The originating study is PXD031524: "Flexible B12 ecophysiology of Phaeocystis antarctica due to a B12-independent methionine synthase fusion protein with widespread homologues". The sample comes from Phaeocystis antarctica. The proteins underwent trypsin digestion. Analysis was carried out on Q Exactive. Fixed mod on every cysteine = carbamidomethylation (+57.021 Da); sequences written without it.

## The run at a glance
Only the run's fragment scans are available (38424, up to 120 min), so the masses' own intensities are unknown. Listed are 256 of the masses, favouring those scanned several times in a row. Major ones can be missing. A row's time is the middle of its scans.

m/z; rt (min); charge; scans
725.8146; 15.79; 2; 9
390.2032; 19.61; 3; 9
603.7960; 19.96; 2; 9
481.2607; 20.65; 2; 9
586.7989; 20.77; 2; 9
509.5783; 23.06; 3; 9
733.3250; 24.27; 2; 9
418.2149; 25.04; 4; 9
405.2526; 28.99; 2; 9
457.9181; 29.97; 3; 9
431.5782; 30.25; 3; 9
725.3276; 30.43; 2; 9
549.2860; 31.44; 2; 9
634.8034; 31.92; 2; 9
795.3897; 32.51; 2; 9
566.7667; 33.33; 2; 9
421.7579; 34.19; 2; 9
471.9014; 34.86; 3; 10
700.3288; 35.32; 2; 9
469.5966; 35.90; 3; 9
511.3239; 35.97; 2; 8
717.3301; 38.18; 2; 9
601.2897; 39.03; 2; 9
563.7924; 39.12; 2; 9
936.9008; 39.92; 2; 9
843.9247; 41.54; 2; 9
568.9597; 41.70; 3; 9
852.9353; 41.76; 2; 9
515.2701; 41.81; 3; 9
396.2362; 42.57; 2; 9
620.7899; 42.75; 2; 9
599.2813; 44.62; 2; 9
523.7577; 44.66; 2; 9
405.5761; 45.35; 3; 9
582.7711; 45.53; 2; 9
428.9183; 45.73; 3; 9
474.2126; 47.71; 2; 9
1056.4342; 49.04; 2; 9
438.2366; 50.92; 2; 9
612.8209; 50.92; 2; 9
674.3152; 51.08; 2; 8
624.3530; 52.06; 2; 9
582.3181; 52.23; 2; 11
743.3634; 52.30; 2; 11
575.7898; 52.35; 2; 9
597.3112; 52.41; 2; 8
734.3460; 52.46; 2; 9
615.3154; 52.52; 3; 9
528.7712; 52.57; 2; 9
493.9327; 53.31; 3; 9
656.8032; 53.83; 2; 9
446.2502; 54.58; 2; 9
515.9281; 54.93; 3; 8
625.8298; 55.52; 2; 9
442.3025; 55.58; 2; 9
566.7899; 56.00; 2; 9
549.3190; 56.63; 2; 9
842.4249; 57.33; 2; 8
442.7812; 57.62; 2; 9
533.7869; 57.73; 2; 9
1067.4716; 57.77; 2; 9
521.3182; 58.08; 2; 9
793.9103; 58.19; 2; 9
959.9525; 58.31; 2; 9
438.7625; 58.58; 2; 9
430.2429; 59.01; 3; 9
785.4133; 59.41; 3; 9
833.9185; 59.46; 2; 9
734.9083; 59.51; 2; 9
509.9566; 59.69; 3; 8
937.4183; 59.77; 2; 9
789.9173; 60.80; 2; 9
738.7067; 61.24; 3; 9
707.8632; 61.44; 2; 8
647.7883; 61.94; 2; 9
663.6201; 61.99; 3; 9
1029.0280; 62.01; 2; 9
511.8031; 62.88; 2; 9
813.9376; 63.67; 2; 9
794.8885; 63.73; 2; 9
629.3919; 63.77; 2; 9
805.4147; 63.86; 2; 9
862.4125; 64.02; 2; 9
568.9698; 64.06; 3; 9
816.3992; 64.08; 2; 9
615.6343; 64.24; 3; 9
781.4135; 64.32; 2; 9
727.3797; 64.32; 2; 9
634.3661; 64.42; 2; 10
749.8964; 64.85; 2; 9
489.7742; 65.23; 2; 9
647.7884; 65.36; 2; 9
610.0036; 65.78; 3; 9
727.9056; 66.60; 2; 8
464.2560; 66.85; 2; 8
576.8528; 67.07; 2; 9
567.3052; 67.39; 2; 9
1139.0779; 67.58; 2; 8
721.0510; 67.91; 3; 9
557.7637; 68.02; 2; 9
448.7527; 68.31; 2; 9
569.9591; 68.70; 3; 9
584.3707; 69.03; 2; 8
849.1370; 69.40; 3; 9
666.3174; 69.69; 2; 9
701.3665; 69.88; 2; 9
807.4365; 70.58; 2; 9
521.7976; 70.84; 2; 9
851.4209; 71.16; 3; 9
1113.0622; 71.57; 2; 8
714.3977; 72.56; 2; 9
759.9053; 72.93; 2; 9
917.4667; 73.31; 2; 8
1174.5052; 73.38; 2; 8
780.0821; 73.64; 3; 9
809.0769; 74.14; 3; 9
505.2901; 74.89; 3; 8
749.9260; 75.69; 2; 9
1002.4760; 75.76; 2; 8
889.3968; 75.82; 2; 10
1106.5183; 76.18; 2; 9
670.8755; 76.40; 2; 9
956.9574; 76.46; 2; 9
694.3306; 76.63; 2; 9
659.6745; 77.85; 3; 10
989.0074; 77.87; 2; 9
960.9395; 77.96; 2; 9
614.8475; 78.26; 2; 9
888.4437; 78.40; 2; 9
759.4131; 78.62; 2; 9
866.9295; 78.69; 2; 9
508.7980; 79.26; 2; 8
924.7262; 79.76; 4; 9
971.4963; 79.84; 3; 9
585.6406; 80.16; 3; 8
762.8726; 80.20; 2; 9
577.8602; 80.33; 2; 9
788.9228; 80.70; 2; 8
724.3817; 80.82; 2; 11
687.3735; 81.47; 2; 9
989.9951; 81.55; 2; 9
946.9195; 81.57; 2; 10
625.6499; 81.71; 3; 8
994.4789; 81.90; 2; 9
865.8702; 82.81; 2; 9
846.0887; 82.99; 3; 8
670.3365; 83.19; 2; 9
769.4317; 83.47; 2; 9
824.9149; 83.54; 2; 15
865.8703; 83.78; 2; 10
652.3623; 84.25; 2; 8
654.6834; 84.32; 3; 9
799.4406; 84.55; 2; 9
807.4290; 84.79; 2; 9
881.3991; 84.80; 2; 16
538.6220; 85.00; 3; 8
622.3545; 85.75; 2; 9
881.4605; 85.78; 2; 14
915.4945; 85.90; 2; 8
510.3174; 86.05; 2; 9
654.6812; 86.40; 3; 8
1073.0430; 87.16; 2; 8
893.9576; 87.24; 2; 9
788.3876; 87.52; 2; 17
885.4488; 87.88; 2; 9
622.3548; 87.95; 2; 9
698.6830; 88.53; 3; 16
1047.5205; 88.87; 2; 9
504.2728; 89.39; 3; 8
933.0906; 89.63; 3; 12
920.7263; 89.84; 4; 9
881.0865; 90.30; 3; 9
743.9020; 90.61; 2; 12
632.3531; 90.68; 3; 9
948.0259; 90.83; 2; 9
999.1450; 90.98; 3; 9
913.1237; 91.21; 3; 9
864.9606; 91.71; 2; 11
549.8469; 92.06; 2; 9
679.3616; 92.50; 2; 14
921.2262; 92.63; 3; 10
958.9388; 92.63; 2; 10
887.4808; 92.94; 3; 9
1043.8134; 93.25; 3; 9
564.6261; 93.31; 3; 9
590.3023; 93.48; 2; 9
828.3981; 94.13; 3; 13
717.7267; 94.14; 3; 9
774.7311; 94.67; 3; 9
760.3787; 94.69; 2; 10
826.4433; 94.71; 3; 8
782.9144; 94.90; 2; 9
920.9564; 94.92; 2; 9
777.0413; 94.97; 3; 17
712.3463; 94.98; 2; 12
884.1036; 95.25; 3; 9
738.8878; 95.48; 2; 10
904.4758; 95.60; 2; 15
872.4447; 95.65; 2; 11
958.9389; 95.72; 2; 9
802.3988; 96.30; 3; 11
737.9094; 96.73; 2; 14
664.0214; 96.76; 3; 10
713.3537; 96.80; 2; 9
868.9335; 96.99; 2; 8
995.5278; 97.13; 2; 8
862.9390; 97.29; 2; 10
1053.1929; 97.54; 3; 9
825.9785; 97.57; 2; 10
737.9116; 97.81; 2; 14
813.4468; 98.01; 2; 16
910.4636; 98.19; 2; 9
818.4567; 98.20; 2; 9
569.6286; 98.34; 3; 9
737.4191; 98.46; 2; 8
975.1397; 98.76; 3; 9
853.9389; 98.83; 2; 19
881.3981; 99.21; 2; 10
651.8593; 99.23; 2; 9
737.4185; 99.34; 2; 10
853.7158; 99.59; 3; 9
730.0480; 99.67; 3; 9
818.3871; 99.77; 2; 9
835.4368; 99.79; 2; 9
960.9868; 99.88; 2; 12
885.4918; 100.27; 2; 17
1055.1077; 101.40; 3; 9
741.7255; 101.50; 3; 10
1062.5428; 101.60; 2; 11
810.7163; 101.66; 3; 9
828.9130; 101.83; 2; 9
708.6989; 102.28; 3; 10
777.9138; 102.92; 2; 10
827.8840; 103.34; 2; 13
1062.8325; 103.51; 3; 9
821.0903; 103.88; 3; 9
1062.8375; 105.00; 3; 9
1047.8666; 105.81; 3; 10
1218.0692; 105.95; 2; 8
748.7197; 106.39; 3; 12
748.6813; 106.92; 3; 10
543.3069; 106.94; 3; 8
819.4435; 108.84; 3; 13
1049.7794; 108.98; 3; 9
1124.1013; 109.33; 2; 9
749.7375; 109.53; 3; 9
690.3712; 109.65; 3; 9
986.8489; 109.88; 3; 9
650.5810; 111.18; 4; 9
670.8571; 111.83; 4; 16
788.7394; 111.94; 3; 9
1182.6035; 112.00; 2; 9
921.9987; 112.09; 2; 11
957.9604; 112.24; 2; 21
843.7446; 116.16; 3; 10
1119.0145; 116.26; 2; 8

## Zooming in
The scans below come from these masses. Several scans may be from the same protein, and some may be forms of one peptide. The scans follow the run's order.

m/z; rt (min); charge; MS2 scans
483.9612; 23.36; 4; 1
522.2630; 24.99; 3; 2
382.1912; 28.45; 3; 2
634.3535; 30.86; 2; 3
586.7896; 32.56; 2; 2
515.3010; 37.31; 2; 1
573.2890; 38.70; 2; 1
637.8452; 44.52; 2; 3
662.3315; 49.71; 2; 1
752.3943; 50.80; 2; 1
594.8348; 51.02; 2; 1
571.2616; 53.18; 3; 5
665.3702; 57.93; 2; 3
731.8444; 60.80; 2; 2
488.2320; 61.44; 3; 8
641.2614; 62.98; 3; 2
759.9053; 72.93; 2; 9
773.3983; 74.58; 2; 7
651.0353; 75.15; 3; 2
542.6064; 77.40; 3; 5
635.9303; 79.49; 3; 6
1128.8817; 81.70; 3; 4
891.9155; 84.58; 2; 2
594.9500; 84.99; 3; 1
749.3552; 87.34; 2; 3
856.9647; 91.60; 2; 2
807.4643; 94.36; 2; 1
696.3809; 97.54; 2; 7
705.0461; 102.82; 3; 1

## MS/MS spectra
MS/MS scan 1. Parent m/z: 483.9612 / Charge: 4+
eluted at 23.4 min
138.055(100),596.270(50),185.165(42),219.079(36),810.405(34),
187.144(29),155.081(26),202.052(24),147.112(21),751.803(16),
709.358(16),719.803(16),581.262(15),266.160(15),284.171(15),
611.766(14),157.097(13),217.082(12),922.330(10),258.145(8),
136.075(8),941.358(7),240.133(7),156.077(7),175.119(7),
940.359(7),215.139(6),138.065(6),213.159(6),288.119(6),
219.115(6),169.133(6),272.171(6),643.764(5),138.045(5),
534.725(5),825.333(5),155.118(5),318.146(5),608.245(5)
Ranked matches:
- AM(ox)VITDAM(ox)KDEDCHHK, 99%
Protein: 60S ribosomal protein L13 (PANT1444_LOCUS20532, A0A7S0I4P0)
Fragment assignments: y1 147.112; y2 284.171; y4 581.262; y6 825.333; y7 940.359; y8++ 534.725; y9++ 608.245; y10++ 643.764; y12++ 751.803; b2 219.079; b3 318.146; y2-H2O 266.160; y7-H2O 922.330; y10-CH4SO++ 611.766; y12-CH4SO++ 719.803; b2-CH4SO 155.081; int(TDA) 288.119; y7 isotope 941.358

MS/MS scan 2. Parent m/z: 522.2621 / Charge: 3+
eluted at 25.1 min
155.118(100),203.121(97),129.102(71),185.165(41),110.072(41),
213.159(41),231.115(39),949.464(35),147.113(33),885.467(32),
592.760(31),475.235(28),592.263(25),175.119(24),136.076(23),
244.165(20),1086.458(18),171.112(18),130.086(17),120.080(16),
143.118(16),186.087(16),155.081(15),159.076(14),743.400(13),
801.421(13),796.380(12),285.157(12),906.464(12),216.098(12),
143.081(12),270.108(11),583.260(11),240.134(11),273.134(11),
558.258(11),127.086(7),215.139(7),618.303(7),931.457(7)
Ranked matches:
- VMVANTPM(ox)DTDKVK, 90%
Protein: CCT-beta (PANT1444_LOCUS19259, A0A7S0NE50)
Fragment assignments: y1 147.113; y8 949.464; y8++ 475.235; y11++ 618.303; b2 231.115; y1-H2O 129.102; y1-NH3 130.086; y8-CH4SO 885.467; y8-H2O 931.457; a2 203.121; int(VAN) 285.157

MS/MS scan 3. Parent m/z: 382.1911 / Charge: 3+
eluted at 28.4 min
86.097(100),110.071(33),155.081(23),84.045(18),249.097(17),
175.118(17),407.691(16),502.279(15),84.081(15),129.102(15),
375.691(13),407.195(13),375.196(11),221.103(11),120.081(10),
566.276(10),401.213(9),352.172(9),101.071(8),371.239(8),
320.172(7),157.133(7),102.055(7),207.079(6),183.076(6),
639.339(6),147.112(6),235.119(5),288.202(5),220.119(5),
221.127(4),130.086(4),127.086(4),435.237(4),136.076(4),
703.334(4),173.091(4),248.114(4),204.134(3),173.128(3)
Ranked matches:
- EAIQHMM(ox)IR, 95%
- EAIQHM(ox)MIR, 5%
Same sequence; the site is what is uncertain.
Protein: Sulphate adenylyltransferase catalytic domain-containing protein (PANT1444_LOCUS11597, A0A7S0EPR6)
Fragment assignments for the first candidate: y1 175.118; y2 288.202; y3 435.237; y4 566.276; y5 703.334; y5++ 352.172; y3-CH4SO 371.239; y4-CH4SO 502.279; y5-CH4SO 639.339; y5-CH4SO++ 320.172; y6-NH3++ 407.691; b2-H2O 183.076; a1 102.055; a2 173.091; Imm-E-H2O 84.045; Imm-L/I 86.097; Imm-Q 101.071; Imm-H 110.071

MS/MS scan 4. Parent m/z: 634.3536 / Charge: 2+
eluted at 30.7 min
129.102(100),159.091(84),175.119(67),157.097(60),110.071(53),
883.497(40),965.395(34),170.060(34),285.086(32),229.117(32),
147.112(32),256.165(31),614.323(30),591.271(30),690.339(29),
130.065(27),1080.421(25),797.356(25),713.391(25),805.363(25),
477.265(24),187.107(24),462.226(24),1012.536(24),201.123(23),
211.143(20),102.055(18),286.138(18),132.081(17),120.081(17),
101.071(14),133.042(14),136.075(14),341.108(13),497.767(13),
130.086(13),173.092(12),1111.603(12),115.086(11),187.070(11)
Ranked matches:
- GVVEGIVHTQTK, 99%
Protein: Phosphoglycerate dehydrogenase (PANT1444_LOCUS9812, A0A7S0ELT1)
Fragment assignments: y1 147.112; y4 477.265; y5 614.323; y6 713.391; y8 883.497; y9 1012.536; y10 1111.603; b2 157.097; b3 256.165; y1-NH3 130.086; y9-H2O++ 497.767; a2 129.102; int(VEG) 286.138; Imm-Q 101.071; Imm-E 102.055; Imm-H 110.071

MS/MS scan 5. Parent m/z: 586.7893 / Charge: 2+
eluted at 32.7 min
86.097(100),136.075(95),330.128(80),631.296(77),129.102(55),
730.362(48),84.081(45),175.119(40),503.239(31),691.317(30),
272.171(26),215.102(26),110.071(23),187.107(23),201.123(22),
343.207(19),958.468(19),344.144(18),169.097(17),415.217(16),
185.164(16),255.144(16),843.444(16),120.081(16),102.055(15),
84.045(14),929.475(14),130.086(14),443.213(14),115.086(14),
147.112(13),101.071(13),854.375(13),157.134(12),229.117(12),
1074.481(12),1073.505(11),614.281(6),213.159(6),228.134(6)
Ranked matches:
- VDDLVQCAPR, 99%
Protein: CCT-beta (PANT1444_LOCUS19259, A0A7S0NE50)
Fragment assignments: y1 175.119; y2 272.171; y3 343.207; y4 503.239; y5 631.296; y6 730.362; y7 843.444; y8 958.468; y9 1073.505; b2 215.102; b3 330.128; b4 443.213; y2-NH3 255.144; a2 187.107; a4 415.217; int(AP) 169.097; int(LV-CO) 185.164; int(DL-CO) 201.123; int(LV) 213.159; int(VQ) 228.134; int(DL) 229.117; int(DDL) 344.144; Imm-Q-NH3 84.045; Imm-L/I 86.097; Imm-Q 101.071

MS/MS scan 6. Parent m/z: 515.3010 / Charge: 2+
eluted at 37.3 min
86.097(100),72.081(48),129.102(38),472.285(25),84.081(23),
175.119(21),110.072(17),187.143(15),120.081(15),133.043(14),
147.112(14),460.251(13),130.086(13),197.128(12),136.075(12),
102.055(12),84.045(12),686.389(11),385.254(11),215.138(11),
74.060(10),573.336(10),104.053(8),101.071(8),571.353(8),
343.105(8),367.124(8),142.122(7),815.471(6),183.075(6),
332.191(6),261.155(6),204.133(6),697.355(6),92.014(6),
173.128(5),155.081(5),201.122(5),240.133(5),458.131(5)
Ranked matches:
- LTELIGAAGGK, 99%
Protein: Argininosuccinate lyase (PANT1444_LOCUS364, A0A7S0DVI0)
Fragment assignments: y1 147.112; y2 204.133; y3 261.155; y4 332.191; y6 460.251; y7 573.336; y9 815.471; b2 215.138; y1-H2O 129.102; y1-NH3 130.086; b2-H2O 197.128; a2 187.143; Imm-T 74.060; Imm-E-H2O 84.045; Imm-K-NH3 84.081; Imm-L/I 86.097; Imm-E 102.055

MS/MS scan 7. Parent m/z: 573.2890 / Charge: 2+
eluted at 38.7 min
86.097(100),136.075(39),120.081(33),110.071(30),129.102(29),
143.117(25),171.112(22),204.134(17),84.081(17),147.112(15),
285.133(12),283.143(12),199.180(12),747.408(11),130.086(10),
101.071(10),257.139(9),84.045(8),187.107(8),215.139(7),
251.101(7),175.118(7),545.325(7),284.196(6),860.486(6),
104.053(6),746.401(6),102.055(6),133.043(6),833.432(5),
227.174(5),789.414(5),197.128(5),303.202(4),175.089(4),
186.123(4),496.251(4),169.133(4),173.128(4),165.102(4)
Ranked matches:
- HFVGCELVGK, 99%
Protein: Phosphoglycerate dehydrogenase (PANT1444_LOCUS9812, A0A7S0ELT1)
Fragment assignments: y1 147.112; y2 204.134; y3 303.202; y5 545.325; b2 285.133; y1-H2O 129.102; y1-NH3 130.086; y2-H2O 186.123; y2-NH3 187.107; y9-NH3++ 496.251; a2 257.139; Imm-E-H2O 84.045; Imm-K-NH3 84.081; Imm-L/I 86.097; Imm-E 102.055; Imm-H 110.071; Imm-F 120.081; Imm-C(cam) 133.043

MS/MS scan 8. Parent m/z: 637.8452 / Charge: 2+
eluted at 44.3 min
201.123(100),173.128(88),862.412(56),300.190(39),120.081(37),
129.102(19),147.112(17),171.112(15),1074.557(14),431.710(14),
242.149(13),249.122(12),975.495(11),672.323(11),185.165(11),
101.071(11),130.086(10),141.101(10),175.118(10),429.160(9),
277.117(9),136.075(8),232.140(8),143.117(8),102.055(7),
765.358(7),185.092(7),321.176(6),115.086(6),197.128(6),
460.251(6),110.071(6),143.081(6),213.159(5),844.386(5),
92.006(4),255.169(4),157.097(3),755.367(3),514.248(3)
Ranked matches:
- TVVLPSEDLSSK, 99%
Protein: Ribosomal protein (PANT1444_LOCUS17041, A0A7S0F5E8)
Fragment assignments: y1 147.112; y3 321.176; y7 765.358; y8 862.412; y8++ 431.710; y9 975.495; y10 1074.557; b2 201.123; b3 300.190; y1-H2O 129.102; y1-NH3 130.086; a2 173.128; int(PS-CO) 157.097; int(PS) 185.092; int(VL-CO) 185.165; int(VL) 213.159; int(PSED) 429.160; Imm-E 102.055

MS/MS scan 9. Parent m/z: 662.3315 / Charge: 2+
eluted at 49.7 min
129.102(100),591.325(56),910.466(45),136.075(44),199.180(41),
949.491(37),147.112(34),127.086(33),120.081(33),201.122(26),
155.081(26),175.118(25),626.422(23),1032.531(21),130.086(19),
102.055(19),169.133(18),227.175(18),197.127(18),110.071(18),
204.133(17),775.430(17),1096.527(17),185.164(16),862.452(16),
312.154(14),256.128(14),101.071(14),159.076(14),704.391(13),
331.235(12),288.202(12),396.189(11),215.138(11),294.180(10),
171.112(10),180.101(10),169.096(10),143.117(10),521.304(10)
Ranked matches:
- GPTGTPYEGGIFK, 99%
Protein: E2 ubiquitin-conjugating enzyme (PANT1444_LOCUS20076, A0A7S0I3C1)
Fragment assignments: y1 147.112; y2 294.180; y5 521.304; y8 910.466; b2 155.081; b3 256.128; y1-H2O 129.102; y1-NH3 130.086; b5-H2O 396.189; a2 127.086; Imm-E 102.055; Imm-F 120.081; Imm-Y 136.075

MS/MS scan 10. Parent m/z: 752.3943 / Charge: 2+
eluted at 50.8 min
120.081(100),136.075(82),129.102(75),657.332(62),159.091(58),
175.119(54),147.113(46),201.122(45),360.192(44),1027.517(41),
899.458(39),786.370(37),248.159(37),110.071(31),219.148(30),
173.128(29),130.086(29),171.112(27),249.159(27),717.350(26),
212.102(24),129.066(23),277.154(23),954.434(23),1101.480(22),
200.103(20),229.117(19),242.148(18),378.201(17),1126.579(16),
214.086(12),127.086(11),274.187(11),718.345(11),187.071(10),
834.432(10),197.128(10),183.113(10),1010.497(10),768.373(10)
Ranked matches:
- LYTVQLEPAEANR, 99%
Protein: histone acetyltransferase (PANT1444_LOCUS5006, A0A7S0E7U9)
Fragment assignments: y1 175.119; y3 360.192; y6 657.332; y7 786.370; y8 899.458; y9 1027.517; y10 1126.579; b2 277.154; b3 378.201; y7-H2O 768.373; y9-NH3 1010.497; a2 249.159; Imm-Y 136.075

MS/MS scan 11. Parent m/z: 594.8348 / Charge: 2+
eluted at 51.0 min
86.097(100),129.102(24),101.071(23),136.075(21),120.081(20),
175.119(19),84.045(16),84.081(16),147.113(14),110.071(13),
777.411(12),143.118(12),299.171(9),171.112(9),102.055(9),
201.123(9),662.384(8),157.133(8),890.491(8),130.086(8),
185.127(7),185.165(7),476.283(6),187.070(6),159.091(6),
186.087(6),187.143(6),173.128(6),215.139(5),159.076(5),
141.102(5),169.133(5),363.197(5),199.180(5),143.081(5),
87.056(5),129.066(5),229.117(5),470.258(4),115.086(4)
Ranked matches:
- LGQLDSVISTR, 99%
Protein: Phosphoglycerate dehydrogenase (PANT1444_LOCUS9812, A0A7S0ELT1)
Fragment assignments: y1 175.119; y3 363.197; y4 476.283; y6 662.384; y7 777.411; y8 890.491; b2 171.112; b3 299.171; a2 143.118; int(IS-CO) 173.128; int(GQ) 186.087; int(IS) 201.123; int(LD) 229.117; Imm-Q-NH3 84.045; Imm-L/I 86.097; Imm-Q 101.071

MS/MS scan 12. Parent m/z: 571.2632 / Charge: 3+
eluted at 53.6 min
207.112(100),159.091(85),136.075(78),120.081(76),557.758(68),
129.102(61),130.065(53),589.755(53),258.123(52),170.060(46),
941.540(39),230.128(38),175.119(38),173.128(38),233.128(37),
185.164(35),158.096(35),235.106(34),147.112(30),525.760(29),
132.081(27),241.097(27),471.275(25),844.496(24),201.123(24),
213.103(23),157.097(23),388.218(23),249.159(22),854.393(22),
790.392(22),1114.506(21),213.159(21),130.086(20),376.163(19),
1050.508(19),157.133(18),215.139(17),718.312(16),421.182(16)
Ranked matches:
- WAYLPYSM(ox)HM(ox)AGPR, 90%
Protein: Sulphate adenylyltransferase catalytic domain-containing protein (PANT1444_LOCUS11597, A0A7S0EPR6)
Fragment assignments: y1 175.119; y10++ 589.755; b2 258.123; b3 421.182; y8-CH4SO 854.393; y10-CH4SO 1114.506; y10-CH4SO++ 557.758; a2 230.128; Imm-Y 136.075; Imm-W 159.091

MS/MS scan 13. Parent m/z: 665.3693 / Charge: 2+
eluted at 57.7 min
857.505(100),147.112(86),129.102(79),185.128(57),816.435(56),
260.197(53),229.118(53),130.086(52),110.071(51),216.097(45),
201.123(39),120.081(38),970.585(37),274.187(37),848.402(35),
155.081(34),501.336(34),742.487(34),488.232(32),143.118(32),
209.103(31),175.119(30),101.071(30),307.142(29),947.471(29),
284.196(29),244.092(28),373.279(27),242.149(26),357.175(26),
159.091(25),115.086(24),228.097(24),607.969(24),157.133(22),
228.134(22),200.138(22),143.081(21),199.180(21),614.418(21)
Ranked matches:
- GSTNLDQIQIIK, 99%
Protein: CCT-beta (PANT1444_LOCUS19259, A0A7S0NE50)
Fragment assignments: y1 147.112; y2 260.197; y3 373.279; y4 501.336; y5 614.418; y6 742.487; y7 857.505; y8 970.585; y1-H2O 129.102; y1-NH3 130.086; b3-H2O 228.097; int(LDQ) 357.175; Imm-Q 101.071

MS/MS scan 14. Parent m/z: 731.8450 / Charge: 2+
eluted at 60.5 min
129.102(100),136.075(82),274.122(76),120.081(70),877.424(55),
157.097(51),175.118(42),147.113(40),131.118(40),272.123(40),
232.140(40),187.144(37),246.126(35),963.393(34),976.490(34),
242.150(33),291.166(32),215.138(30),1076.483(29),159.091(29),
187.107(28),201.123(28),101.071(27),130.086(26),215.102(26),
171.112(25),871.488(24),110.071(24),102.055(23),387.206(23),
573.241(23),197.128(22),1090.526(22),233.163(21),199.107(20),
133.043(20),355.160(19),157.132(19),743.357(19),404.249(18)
Ranked matches:
- ICILGDAFHCEK, 90%
Protein: Ribosomal protein (PANT1444_LOCUS17041, A0A7S0F5E8)
Fragment assignments: y1 147.113; y4 573.241; y8 963.393; y9 1076.483; b2 274.122; b3 387.206; y1-H2O 129.102; y1-NH3 130.086; a2 246.126; Imm-E 102.055; Imm-H 110.071; Imm-F 120.081; Imm-C(cam) 133.043

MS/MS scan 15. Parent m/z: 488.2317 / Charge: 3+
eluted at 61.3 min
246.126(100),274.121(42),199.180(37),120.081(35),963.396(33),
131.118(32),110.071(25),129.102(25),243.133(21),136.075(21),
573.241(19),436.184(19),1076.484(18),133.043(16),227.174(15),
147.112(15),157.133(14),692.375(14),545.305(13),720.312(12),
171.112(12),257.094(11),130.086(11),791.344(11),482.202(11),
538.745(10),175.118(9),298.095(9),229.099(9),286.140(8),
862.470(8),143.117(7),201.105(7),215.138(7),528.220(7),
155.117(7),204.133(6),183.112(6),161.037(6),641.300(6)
The same neutral mass as scan 14, in a different charge state. Shared peaks include that scan's b2, y1, y4, y8 and y9.
Ranked matches:
- ICILGDAFHCEK, 99%
Protein: Ribosomal protein (PANT1444_LOCUS17041, A0A7S0F5E8)
Fragment assignments: y1 147.112; y3 436.184; y4 573.241; y5 720.312; y6 791.344; y8 963.396; y8++ 482.202; y9 1076.484; y9++ 538.745; b2 274.121; y1-H2O 129.102; y1-NH3 130.086; a2 246.126; int(LG-CO) 143.117; int(LG) 171.112; int(IL-CO) 199.180; int(IL) 227.174; int(LGD) 286.140; int(HC) 298.095; Imm-H 110.071; Imm-F 120.081; Imm-C(cam) 133.043

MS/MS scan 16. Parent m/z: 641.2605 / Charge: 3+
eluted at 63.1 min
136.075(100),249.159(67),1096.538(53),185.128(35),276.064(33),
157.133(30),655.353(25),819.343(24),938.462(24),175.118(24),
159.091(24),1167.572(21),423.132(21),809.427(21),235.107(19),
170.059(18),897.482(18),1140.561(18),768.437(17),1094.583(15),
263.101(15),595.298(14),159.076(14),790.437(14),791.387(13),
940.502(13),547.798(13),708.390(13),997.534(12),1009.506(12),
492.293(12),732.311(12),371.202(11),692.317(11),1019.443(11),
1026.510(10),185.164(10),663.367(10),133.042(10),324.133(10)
Ranked matches:
- YICDFADEFM(ox)QDHSK, 60%
Protein: Phosphoglycerate dehydrogenase (PANT1444_LOCUS9812, A0A7S0ELT1), if the peptide is right
Fragment assignments: y3 371.202; y4-NH3++ 235.107; y8-H2O 1019.443; a2 249.159; int(CDF) 423.132; Imm-C(cam) 133.042; Imm-Y 136.075
Probably mixed in: LAASFVSDLSDR, 2+, precursor 640.83. Ions: y1 175.118; b2 185.128; y6 692.317; y7 791.387; y8 938.462; y11 1167.572

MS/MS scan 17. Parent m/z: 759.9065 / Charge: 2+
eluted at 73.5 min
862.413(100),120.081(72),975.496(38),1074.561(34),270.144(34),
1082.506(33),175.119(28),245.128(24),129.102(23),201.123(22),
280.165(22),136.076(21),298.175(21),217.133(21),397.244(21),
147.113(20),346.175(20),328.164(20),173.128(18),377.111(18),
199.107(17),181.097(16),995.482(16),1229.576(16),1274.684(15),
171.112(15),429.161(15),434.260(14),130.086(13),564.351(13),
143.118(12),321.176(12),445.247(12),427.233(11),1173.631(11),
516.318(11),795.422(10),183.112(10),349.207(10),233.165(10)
Relative to scan 8, the neutral mass is about 244.12 Da heavier. The peaks in common include scan 8's y1, y3, y8, y9 and y10. Shifted by that mass: scan 8's b2 to 445.247 (b4 here).
Ranked matches:
- FPTVVLPSEDLSSK, 99%
Protein: Ribosomal protein (PANT1444_LOCUS17041, A0A7S0F5E8)
Fragment assignments: y1 147.113; y3 321.176; y4 434.260; y8 862.413; y9 975.496; y10 1074.561; y11 1173.631; y12 1274.684; b2 245.128; b3 346.175; b4 445.247; y1-H2O 129.102; y1-NH3 130.086; b3-H2O 328.164; b4-H2O 427.233; a2 217.133; int(PT-CO) 171.112; int(TV-CO) 173.128; int(PT-H2O) 181.097; int(TV-H2O) 183.112; int(PT) 199.107; int(TV) 201.123; int(PTV-H2O) 280.165; int(PTV) 298.175; int(PTVV) 397.244; int(PSED) 429.161; Imm-F 120.081

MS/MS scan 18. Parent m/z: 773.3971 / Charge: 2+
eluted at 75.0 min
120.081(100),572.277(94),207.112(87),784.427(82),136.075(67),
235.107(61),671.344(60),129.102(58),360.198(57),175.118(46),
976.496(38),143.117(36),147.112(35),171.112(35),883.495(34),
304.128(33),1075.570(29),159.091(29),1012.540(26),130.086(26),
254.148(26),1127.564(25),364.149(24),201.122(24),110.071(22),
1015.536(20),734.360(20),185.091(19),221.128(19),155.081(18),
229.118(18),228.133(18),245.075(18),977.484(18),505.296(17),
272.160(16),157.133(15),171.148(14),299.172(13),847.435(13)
Ranked matches:
- SFSFVELNDGSTIK isolated at M+2, 90%
Protein: asparagine--tRNA ligase (PANT1444_LOCUS1679, A0A7S0DYW5)
Fragment assignments: y1 147.112; y5 505.296; y7 734.360; y8 847.435; y9 976.496; y10 1075.570; b2 235.107; y1-H2O 129.102; y1-NH3 130.086; b3-H2O 304.128; a2 207.112; Imm-F 120.081

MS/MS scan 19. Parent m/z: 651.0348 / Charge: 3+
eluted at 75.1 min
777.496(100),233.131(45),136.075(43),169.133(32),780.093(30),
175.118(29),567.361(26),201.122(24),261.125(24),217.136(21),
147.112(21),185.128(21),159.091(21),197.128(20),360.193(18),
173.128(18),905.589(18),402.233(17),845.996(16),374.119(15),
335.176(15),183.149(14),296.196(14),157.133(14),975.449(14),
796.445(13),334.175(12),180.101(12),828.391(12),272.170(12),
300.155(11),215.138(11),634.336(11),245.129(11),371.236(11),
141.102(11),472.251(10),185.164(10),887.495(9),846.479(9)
Ranked matches:
- M(ox)LVTVDEELKPLPVPVR, 90%
Protein: 26S proteasome non-ATPase regulatory subunit RPN1 C-terminal domain-containing protein (PANT1444_LOCUS9254, A0A7S0HML4)
Fragment assignments: y1 175.118; y3 371.236; y5 567.361; y7 777.496; y8 905.589; y14++ 796.445; y15++ 845.996; b2 261.125; b3 360.193; b2-CH4SO 197.128; b3-CH4SO 296.196; a2 233.131; int(DEE) 374.119

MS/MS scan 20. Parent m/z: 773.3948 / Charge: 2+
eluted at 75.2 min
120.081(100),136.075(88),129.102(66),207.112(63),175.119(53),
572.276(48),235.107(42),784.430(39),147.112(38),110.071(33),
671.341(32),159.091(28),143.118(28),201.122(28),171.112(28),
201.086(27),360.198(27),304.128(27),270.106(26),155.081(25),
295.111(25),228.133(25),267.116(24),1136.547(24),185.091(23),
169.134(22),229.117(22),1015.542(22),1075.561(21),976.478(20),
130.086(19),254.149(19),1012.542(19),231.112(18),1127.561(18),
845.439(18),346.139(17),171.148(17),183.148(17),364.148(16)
Ranked matches:
- SFSFVELNDGSTIK isolated at M+2, 70%
Protein: asparagine--tRNA ligase (PANT1444_LOCUS1679, A0A7S0DYW5), if the peptide is right
Fragment assignments: y1 147.112; y9 976.478; y10 1075.561; b2 235.107; y1-H2O 129.102; y1-NH3 130.086; b3-H2O 304.128; a2 207.112; Imm-F 120.081

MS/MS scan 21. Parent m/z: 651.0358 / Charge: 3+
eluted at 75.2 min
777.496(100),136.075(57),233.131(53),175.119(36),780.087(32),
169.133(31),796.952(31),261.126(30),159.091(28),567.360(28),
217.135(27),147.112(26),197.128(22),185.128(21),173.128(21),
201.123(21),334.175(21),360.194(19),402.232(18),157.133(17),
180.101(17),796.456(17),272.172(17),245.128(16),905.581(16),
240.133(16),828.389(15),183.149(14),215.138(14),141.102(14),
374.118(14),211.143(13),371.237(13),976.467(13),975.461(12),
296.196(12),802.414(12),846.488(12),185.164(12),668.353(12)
Same precursor as scan 19 and at about the same time. Shared peaks include that scan's b2, b3, y1, y3, y5, y7 and y14++.
Ranked matches:
- M(ox)LVTVDEELKPLPVPVR, 90%
Protein: 26S proteasome non-ATPase regulatory subunit RPN1 C-terminal domain-containing protein (PANT1444_LOCUS9254, A0A7S0HML4)
Fragment assignments: y1 175.119; y3 371.237; y5 567.360; y7 777.496; y14++ 796.456; b2 261.126; b3 360.194; b2-CH4SO 197.128; b3-CH4SO 296.196; a2 233.131; int(DEE) 374.118; y14++ isotope 796.952

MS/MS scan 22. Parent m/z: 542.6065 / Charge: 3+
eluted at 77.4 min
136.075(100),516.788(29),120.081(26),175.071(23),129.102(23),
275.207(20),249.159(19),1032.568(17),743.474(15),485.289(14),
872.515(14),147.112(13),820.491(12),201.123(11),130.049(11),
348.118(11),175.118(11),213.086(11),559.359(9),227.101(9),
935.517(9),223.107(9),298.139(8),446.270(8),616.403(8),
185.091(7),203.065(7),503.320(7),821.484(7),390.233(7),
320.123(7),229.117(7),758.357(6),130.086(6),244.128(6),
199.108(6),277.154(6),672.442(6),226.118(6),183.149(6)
Ranked matches:
- DSYLDPDGFLLDKK, 99%
Protein: CCT-beta (PANT1444_LOCUS19259, A0A7S0NE50)
Fragment assignments: y1 147.112; y2 275.207; y3 390.233; y4 503.320; y5 616.403; y7 820.491; y8 935.517; y9 1032.568; y9++ 516.788; b2 203.065; y1-H2O 129.102; y1-NH3 130.086; b3-H2O 348.118; a2 175.071; int(DP-CO) 185.091; int(LD-CO) 201.123; int(DP) 213.086; int(LD) 229.117; int(DK) 244.128; int(YL-CO) 249.159; int(YL) 277.154; int(DGF) 320.123; Imm-F 120.081; Imm-Y 136.075

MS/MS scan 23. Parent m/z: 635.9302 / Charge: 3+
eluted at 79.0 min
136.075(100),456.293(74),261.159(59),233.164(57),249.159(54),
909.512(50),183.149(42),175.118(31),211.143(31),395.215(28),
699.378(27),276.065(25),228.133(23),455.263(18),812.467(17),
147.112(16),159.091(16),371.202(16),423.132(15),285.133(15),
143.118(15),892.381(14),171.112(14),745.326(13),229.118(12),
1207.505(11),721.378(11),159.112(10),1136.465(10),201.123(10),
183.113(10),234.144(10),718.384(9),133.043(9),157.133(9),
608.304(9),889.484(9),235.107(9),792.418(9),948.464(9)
Ranked matches:
- YICDFADEFMQDHSK, 99%
Protein: Phosphoglycerate dehydrogenase (PANT1444_LOCUS9812, A0A7S0ELT1)
Fragment assignments: y1 147.112; y2 234.144; y3 371.202; y6 745.326; y9 1136.465; y10 1207.505; y4-NH3++ 235.107; a2 249.159; int(CDF) 423.132; Imm-C(cam) 133.043; Imm-Y 136.075

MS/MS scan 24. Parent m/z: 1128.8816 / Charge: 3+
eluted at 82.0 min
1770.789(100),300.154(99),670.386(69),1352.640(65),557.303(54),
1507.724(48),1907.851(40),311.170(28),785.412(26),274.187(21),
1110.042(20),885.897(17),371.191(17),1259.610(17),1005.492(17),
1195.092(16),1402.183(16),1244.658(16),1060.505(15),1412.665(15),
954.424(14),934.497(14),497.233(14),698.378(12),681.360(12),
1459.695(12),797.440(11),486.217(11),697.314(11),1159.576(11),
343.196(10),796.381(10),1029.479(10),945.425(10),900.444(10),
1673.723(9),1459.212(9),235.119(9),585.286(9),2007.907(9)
Ranked matches:
- ALDAPNVGEEAVVLVHPTCGPTQEDDIPGEVR, 99%
Protein: Sulphate adenylyltransferase catalytic domain-containing protein (PANT1444_LOCUS11597, A0A7S0EPR6)
Fragment assignments: y2 274.187; y5 557.303; y6 670.386; y7 785.412; y8 900.444; y9 1029.479; y13 1412.665; y15 1673.723; y16 1770.789; y16++ 885.897; y17 1907.851; y17++ 954.424; y19++ 1060.505; y20++ 1110.042; y21++ 1159.576; y22++ 1195.092; y23++ 1259.610; y25++ 1352.640; y26++ 1402.183; y27++ 1459.212; y28++ 1507.724; b3 300.154; b4 371.191; b7 681.360; y17-H2O++ 945.425; a4 343.196; int(HP) 235.119; int(PNV) 311.170; int(PNVGE) 497.233

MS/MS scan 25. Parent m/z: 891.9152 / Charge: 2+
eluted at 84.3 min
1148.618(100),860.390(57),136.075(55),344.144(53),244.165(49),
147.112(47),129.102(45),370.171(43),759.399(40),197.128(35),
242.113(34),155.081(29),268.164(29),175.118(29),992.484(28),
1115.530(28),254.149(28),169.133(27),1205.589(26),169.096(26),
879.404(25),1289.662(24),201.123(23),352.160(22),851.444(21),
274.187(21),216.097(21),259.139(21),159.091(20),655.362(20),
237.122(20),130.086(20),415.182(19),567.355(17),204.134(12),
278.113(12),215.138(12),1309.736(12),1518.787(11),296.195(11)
Ranked matches:
- DDIAYNVIDMQNFPK, 90%
Protein: Phosphoglycerate dehydrogenase (PANT1444_LOCUS9812, A0A7S0ELT1)
Fragment assignments: y1 147.112; y2 244.165; y7 879.404; y8 992.484; y10 1205.589; b3 344.144; b4 415.182; y1-H2O 129.102; y1-NH3 130.086; Imm-Y 136.075

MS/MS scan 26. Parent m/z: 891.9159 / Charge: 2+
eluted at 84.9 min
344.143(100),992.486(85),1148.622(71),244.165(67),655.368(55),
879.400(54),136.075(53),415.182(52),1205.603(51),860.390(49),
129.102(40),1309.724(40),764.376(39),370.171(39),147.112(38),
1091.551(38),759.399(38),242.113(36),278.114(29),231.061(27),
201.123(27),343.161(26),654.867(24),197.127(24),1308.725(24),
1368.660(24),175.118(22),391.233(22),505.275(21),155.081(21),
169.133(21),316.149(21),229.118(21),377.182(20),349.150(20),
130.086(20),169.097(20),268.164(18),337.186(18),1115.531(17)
Same precursor as scan 25. Shared peaks include scan 25's b3, b4, y1, y2, y7, y8 and y10.
Ranked matches:
- DDIAYNVIDMQNFPK, 90%
Protein: Phosphoglycerate dehydrogenase (PANT1444_LOCUS9812, A0A7S0ELT1)
Fragment assignments: y1 147.112; y2 244.165; y3 391.233; y4 505.275; y6 764.376; y7 879.400; y8 992.486; y9 1091.551; y10 1205.603; y11 1368.660; b2 231.061; b3 344.143; b4 415.182; y1-H2O 129.102; y1-NH3 130.086; a3 316.149; int(DI-CO) 201.123; int(DI) 229.118; int(YN) 278.114; int(AYN) 349.150; int(YNV) 377.182; Imm-Y 136.075

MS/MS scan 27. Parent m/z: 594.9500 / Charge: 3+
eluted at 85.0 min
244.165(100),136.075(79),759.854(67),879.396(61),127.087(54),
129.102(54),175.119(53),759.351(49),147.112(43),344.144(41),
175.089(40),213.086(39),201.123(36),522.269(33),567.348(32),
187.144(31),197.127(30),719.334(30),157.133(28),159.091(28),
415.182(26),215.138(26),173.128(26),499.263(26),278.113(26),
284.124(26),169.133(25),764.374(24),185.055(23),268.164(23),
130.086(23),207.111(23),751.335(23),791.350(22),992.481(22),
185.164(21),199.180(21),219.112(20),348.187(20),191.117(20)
Same neutral mass as scan 26, at another charge and at about the same time. Shared peaks include that scan's b3, b4, y1, y2, y6, y7 and y8.
Ranked matches:
- DDIAYNVIDMQNFPK, 99%
Protein: Phosphoglycerate dehydrogenase (PANT1444_LOCUS9812, A0A7S0ELT1)
Fragment assignments: y1 147.112; y2 244.165; y6 764.374; y7 879.396; y8 992.481; b3 344.144; b4 415.182; b7 791.350; y1-H2O 129.102; y1-NH3 130.086; Imm-Y 136.075

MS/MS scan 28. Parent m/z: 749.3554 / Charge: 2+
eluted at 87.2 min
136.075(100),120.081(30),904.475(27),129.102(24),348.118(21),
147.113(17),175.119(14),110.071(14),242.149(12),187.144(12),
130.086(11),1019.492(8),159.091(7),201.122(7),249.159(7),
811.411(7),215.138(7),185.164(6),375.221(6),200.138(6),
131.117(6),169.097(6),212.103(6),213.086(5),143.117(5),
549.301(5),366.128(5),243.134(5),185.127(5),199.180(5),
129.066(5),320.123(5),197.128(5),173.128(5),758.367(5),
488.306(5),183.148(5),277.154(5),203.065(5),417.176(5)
Compared with scan 22, the neutral mass is about 128.10 Da lighter. The peaks in common include scan 22's b2 and y1. Shifted by that mass: scan 22's y4 to 375.221 (y3 here), y5 to 488.306 (y4 here), y9 to 904.475 (y8 here).
Ranked matches:
- DSYLDPDGFLLDK, 99%
Protein: CCT-beta (PANT1444_LOCUS19259, A0A7S0NE50)
Fragment assignments: y1 147.113; y3 375.221; y4 488.306; y8 904.475; y9 1019.492; b2 203.065; b3 366.128; y1-H2O 129.102; y1-NH3 130.086; b3-H2O 348.118; int(DP) 213.086; int(YL-CO) 249.159; int(YL) 277.154; int(DGF) 320.123; int(PDGF) 417.176; Imm-F 120.081; Imm-Y 136.075

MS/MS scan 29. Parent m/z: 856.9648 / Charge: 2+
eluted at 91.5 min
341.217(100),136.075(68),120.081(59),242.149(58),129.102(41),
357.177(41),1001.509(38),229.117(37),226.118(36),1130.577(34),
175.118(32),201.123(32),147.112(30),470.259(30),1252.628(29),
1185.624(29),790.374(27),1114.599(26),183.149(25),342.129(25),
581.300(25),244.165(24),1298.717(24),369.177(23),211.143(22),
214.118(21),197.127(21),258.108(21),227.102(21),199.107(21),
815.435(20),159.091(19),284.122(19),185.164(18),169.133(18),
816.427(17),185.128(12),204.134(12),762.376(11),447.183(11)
Ranked matches:
- IDIQLPADYPFVPPK, 90%
Protein: E2 ubiquitin-conjugating enzyme (PANT1444_LOCUS20076, A0A7S0I3C1)
Fragment assignments: y1 147.112; y2 244.165; y3 341.217; y10 1130.577; b2 229.117; b4 470.259; y1-H2O 129.102; a2 201.123; int(PAD) 284.122; int(DIQ) 357.177; int(PADY) 447.183; Imm-F 120.081; Imm-Y 136.075

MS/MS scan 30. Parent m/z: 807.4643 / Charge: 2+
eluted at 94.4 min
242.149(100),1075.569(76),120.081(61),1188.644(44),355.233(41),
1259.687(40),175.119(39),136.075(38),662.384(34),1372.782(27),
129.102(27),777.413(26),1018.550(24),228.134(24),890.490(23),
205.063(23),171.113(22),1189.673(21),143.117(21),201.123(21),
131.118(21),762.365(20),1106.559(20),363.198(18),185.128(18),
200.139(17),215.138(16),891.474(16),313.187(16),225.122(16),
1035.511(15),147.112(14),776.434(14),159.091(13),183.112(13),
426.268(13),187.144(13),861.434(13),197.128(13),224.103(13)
Against scan 11, the neutral mass is about 425.26 Da heavier. Shared peaks include scan 11's y1, y3, y6, y7 and y8.
Ranked matches:
- LQLALGQLDSVISTR, 99%
Protein: Phosphoglycerate dehydrogenase (PANT1444_LOCUS9812, A0A7S0ELT1)
Fragment assignments: y1 175.119; y3 363.198; y6 662.384; y7 777.413; y8 890.490; y9 1018.550; y10 1075.569; y11 1188.644; y12 1259.687; y13 1372.782; b2 242.149; b3 355.233; b4 426.268; b2-NH3 225.122; int(LG-CO) 143.117; int(LG) 171.113; int(IS-H2O) 183.112; int(LA) 185.128; int(IS) 201.123; int(QLA) 313.187

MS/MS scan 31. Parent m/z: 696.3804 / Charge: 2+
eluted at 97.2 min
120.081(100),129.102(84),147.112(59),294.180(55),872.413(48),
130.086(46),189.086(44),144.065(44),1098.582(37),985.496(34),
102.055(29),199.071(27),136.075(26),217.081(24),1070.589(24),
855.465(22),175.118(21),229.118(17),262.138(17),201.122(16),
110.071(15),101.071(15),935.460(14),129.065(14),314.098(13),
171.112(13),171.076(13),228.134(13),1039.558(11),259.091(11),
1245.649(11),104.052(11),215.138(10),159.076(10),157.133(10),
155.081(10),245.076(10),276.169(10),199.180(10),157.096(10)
Ranked matches: unassigned

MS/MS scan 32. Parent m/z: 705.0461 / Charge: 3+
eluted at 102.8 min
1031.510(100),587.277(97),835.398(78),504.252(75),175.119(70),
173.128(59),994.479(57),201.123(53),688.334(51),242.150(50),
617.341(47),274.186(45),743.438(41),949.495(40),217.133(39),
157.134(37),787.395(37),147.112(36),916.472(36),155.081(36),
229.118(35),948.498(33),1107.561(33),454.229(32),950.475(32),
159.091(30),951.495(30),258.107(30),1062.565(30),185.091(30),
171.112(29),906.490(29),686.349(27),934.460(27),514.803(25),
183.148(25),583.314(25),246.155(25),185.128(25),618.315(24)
Ranked matches:
- TVAAM(ox)DLLVPGIGELIGGSQR, 90%
Protein: asparagine--tRNA ligase (PANT1444_LOCUS1679, A0A7S0DYW5)
Fragment assignments: y1 175.119; y5 504.252; y6 617.341; y9 916.472; b2 201.123; y12-H2O++ 583.314; y19-NH3++ 948.498; a2 173.128; int(VAA) 242.150; int(PGIGE) 454.229

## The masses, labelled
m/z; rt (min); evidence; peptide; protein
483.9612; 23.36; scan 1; AM(ox)VITDAM(ox)KDEDCHHK; 60S ribosomal protein L13 (A0A7S0I4P0)
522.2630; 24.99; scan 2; VMVANTPM(ox)DTDKVK; CCT-beta (A0A7S0NE50)
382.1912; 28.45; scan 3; EAIQHMM(ox)IR (site uncertain); Sulphate adenylyltransferase catalytic domain-containing protein (A0A7S0EPR6)
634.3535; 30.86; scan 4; GVVEGIVHTQTK; Phosphoglycerate dehydrogenase (A0A7S0ELT1)
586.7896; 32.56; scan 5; VDDLVQCAPR; CCT-beta (A0A7S0NE50)
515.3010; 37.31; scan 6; LTELIGAAGGK; Argininosuccinate lyase (A0A7S0DVI0)
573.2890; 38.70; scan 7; HFVGCELVGK; Phosphoglycerate dehydrogenase (A0A7S0ELT1)
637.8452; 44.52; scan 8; TVVLPSEDLSSK; Ribosomal protein (A0A7S0F5E8)
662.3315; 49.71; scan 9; GPTGTPYEGGIFK; E2 ubiquitin-conjugating enzyme (A0A7S0I3C1)
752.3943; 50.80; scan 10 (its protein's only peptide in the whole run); LYTVQLEPAEANR; histone acetyltransferase (A0A7S0E7U9) (rests on one peptide)
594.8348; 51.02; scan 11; LGQLDSVISTR; Phosphoglycerate dehydrogenase (A0A7S0ELT1)
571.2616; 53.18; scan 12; WAYLPYSM(ox)HM(ox)AGPR; Sulphate adenylyltransferase catalytic domain-containing protein (A0A7S0EPR6)
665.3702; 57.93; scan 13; GSTNLDQIQIIK; CCT-beta (A0A7S0NE50)
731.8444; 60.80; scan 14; ICILGDAFHCEK; Ribosomal protein (A0A7S0F5E8)
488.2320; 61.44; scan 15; ICILGDAFHCEK; Ribosomal protein (A0A7S0F5E8)
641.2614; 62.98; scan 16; YICDFADEFM(ox)QDHSK (uncertain); Phosphoglycerate dehydrogenase (A0A7S0ELT1), if the peptide is right
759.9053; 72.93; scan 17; FPTVVLPSEDLSSK; Ribosomal protein (A0A7S0F5E8)
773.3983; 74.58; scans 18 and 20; SFSFVELNDGSTIK isolated at M+2; asparagine--tRNA ligase (A0A7S0DYW5)
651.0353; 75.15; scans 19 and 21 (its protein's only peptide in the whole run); M(ox)LVTVDEELKPLPVPVR; 26S proteasome non-ATPase regulatory subunit RPN1 C-terminal domain-containing protein (A0A7S0HML4) (rests on one peptide)
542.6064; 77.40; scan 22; DSYLDPDGFLLDKK; CCT-beta (A0A7S0NE50)
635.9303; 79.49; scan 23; YICDFADEFMQDHSK; Phosphoglycerate dehydrogenase (A0A7S0ELT1)
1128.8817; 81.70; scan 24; ALDAPNVGEEAVVLVHPTCGPTQEDDIPGEVR; Sulphate adenylyltransferase catalytic domain-containing protein (A0A7S0EPR6)
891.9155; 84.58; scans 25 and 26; DDIAYNVIDMQNFPK; Phosphoglycerate dehydrogenase (A0A7S0ELT1)
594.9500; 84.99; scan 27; DDIAYNVIDMQNFPK; Phosphoglycerate dehydrogenase (A0A7S0ELT1)
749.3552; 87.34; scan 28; DSYLDPDGFLLDK; CCT-beta (A0A7S0NE50)
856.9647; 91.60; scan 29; IDIQLPADYPFVPPK; E2 ubiquitin-conjugating enzyme (A0A7S0I3C1)
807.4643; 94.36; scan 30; LQLALGQLDSVISTR; Phosphoglycerate dehydrogenase (A0A7S0ELT1)
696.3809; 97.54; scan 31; unknown; -
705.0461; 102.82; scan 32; TVAAM(ox)DLLVPGIGELIGGSQR; asparagine--tRNA ligase (A0A7S0DYW5)

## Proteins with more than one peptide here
- Scans 2, 5, 13, 22 and 28: 5 peptides of CCT-beta (PANT1444_LOCUS19259, A0A7S0NE50). These scans cover residues 192-203, 211-224, 238-251 and 518-527 of its 532 residues.
- Scans 3, 12 and 24: 3 peptides of Sulphate adenylyltransferase catalytic domain-containing protein (PANT1444_LOCUS11597, A0A7S0EPR6). These scans cover residues 8-39 and 61-83 of its 193 residues.
- Scans 4, 7, 11, 23, 25, 26, 27 and 30: 6 peptides of Phosphoglycerate dehydrogenase (PANT1444_LOCUS9812, A0A7S0ELT1). These scans cover residues 89-100, 122-131, 246-260, 350-364 and 371-385 of its 409 residues. Scan 16 may belong here too.
- Scans 8, 14, 15 and 17: 3 peptides of Ribosomal protein (PANT1444_LOCUS17041, A0A7S0F5E8). These scans cover residues 77-88 and 146-159 of its 229 residues.
- Scans 9 and 29: 2 peptides of E2 ubiquitin-conjugating enzyme (PANT1444_LOCUS20076, A0A7S0I3C1). These scans cover residues 57-84 of its 208 residues.
- Scans 18 and 32: 2 peptides of asparagine--tRNA ligase (PANT1444_LOCUS1679, A0A7S0DYW5). These scans cover residues 72-85 and 418-438 of its 508 residues. Scan 20 may belong here too.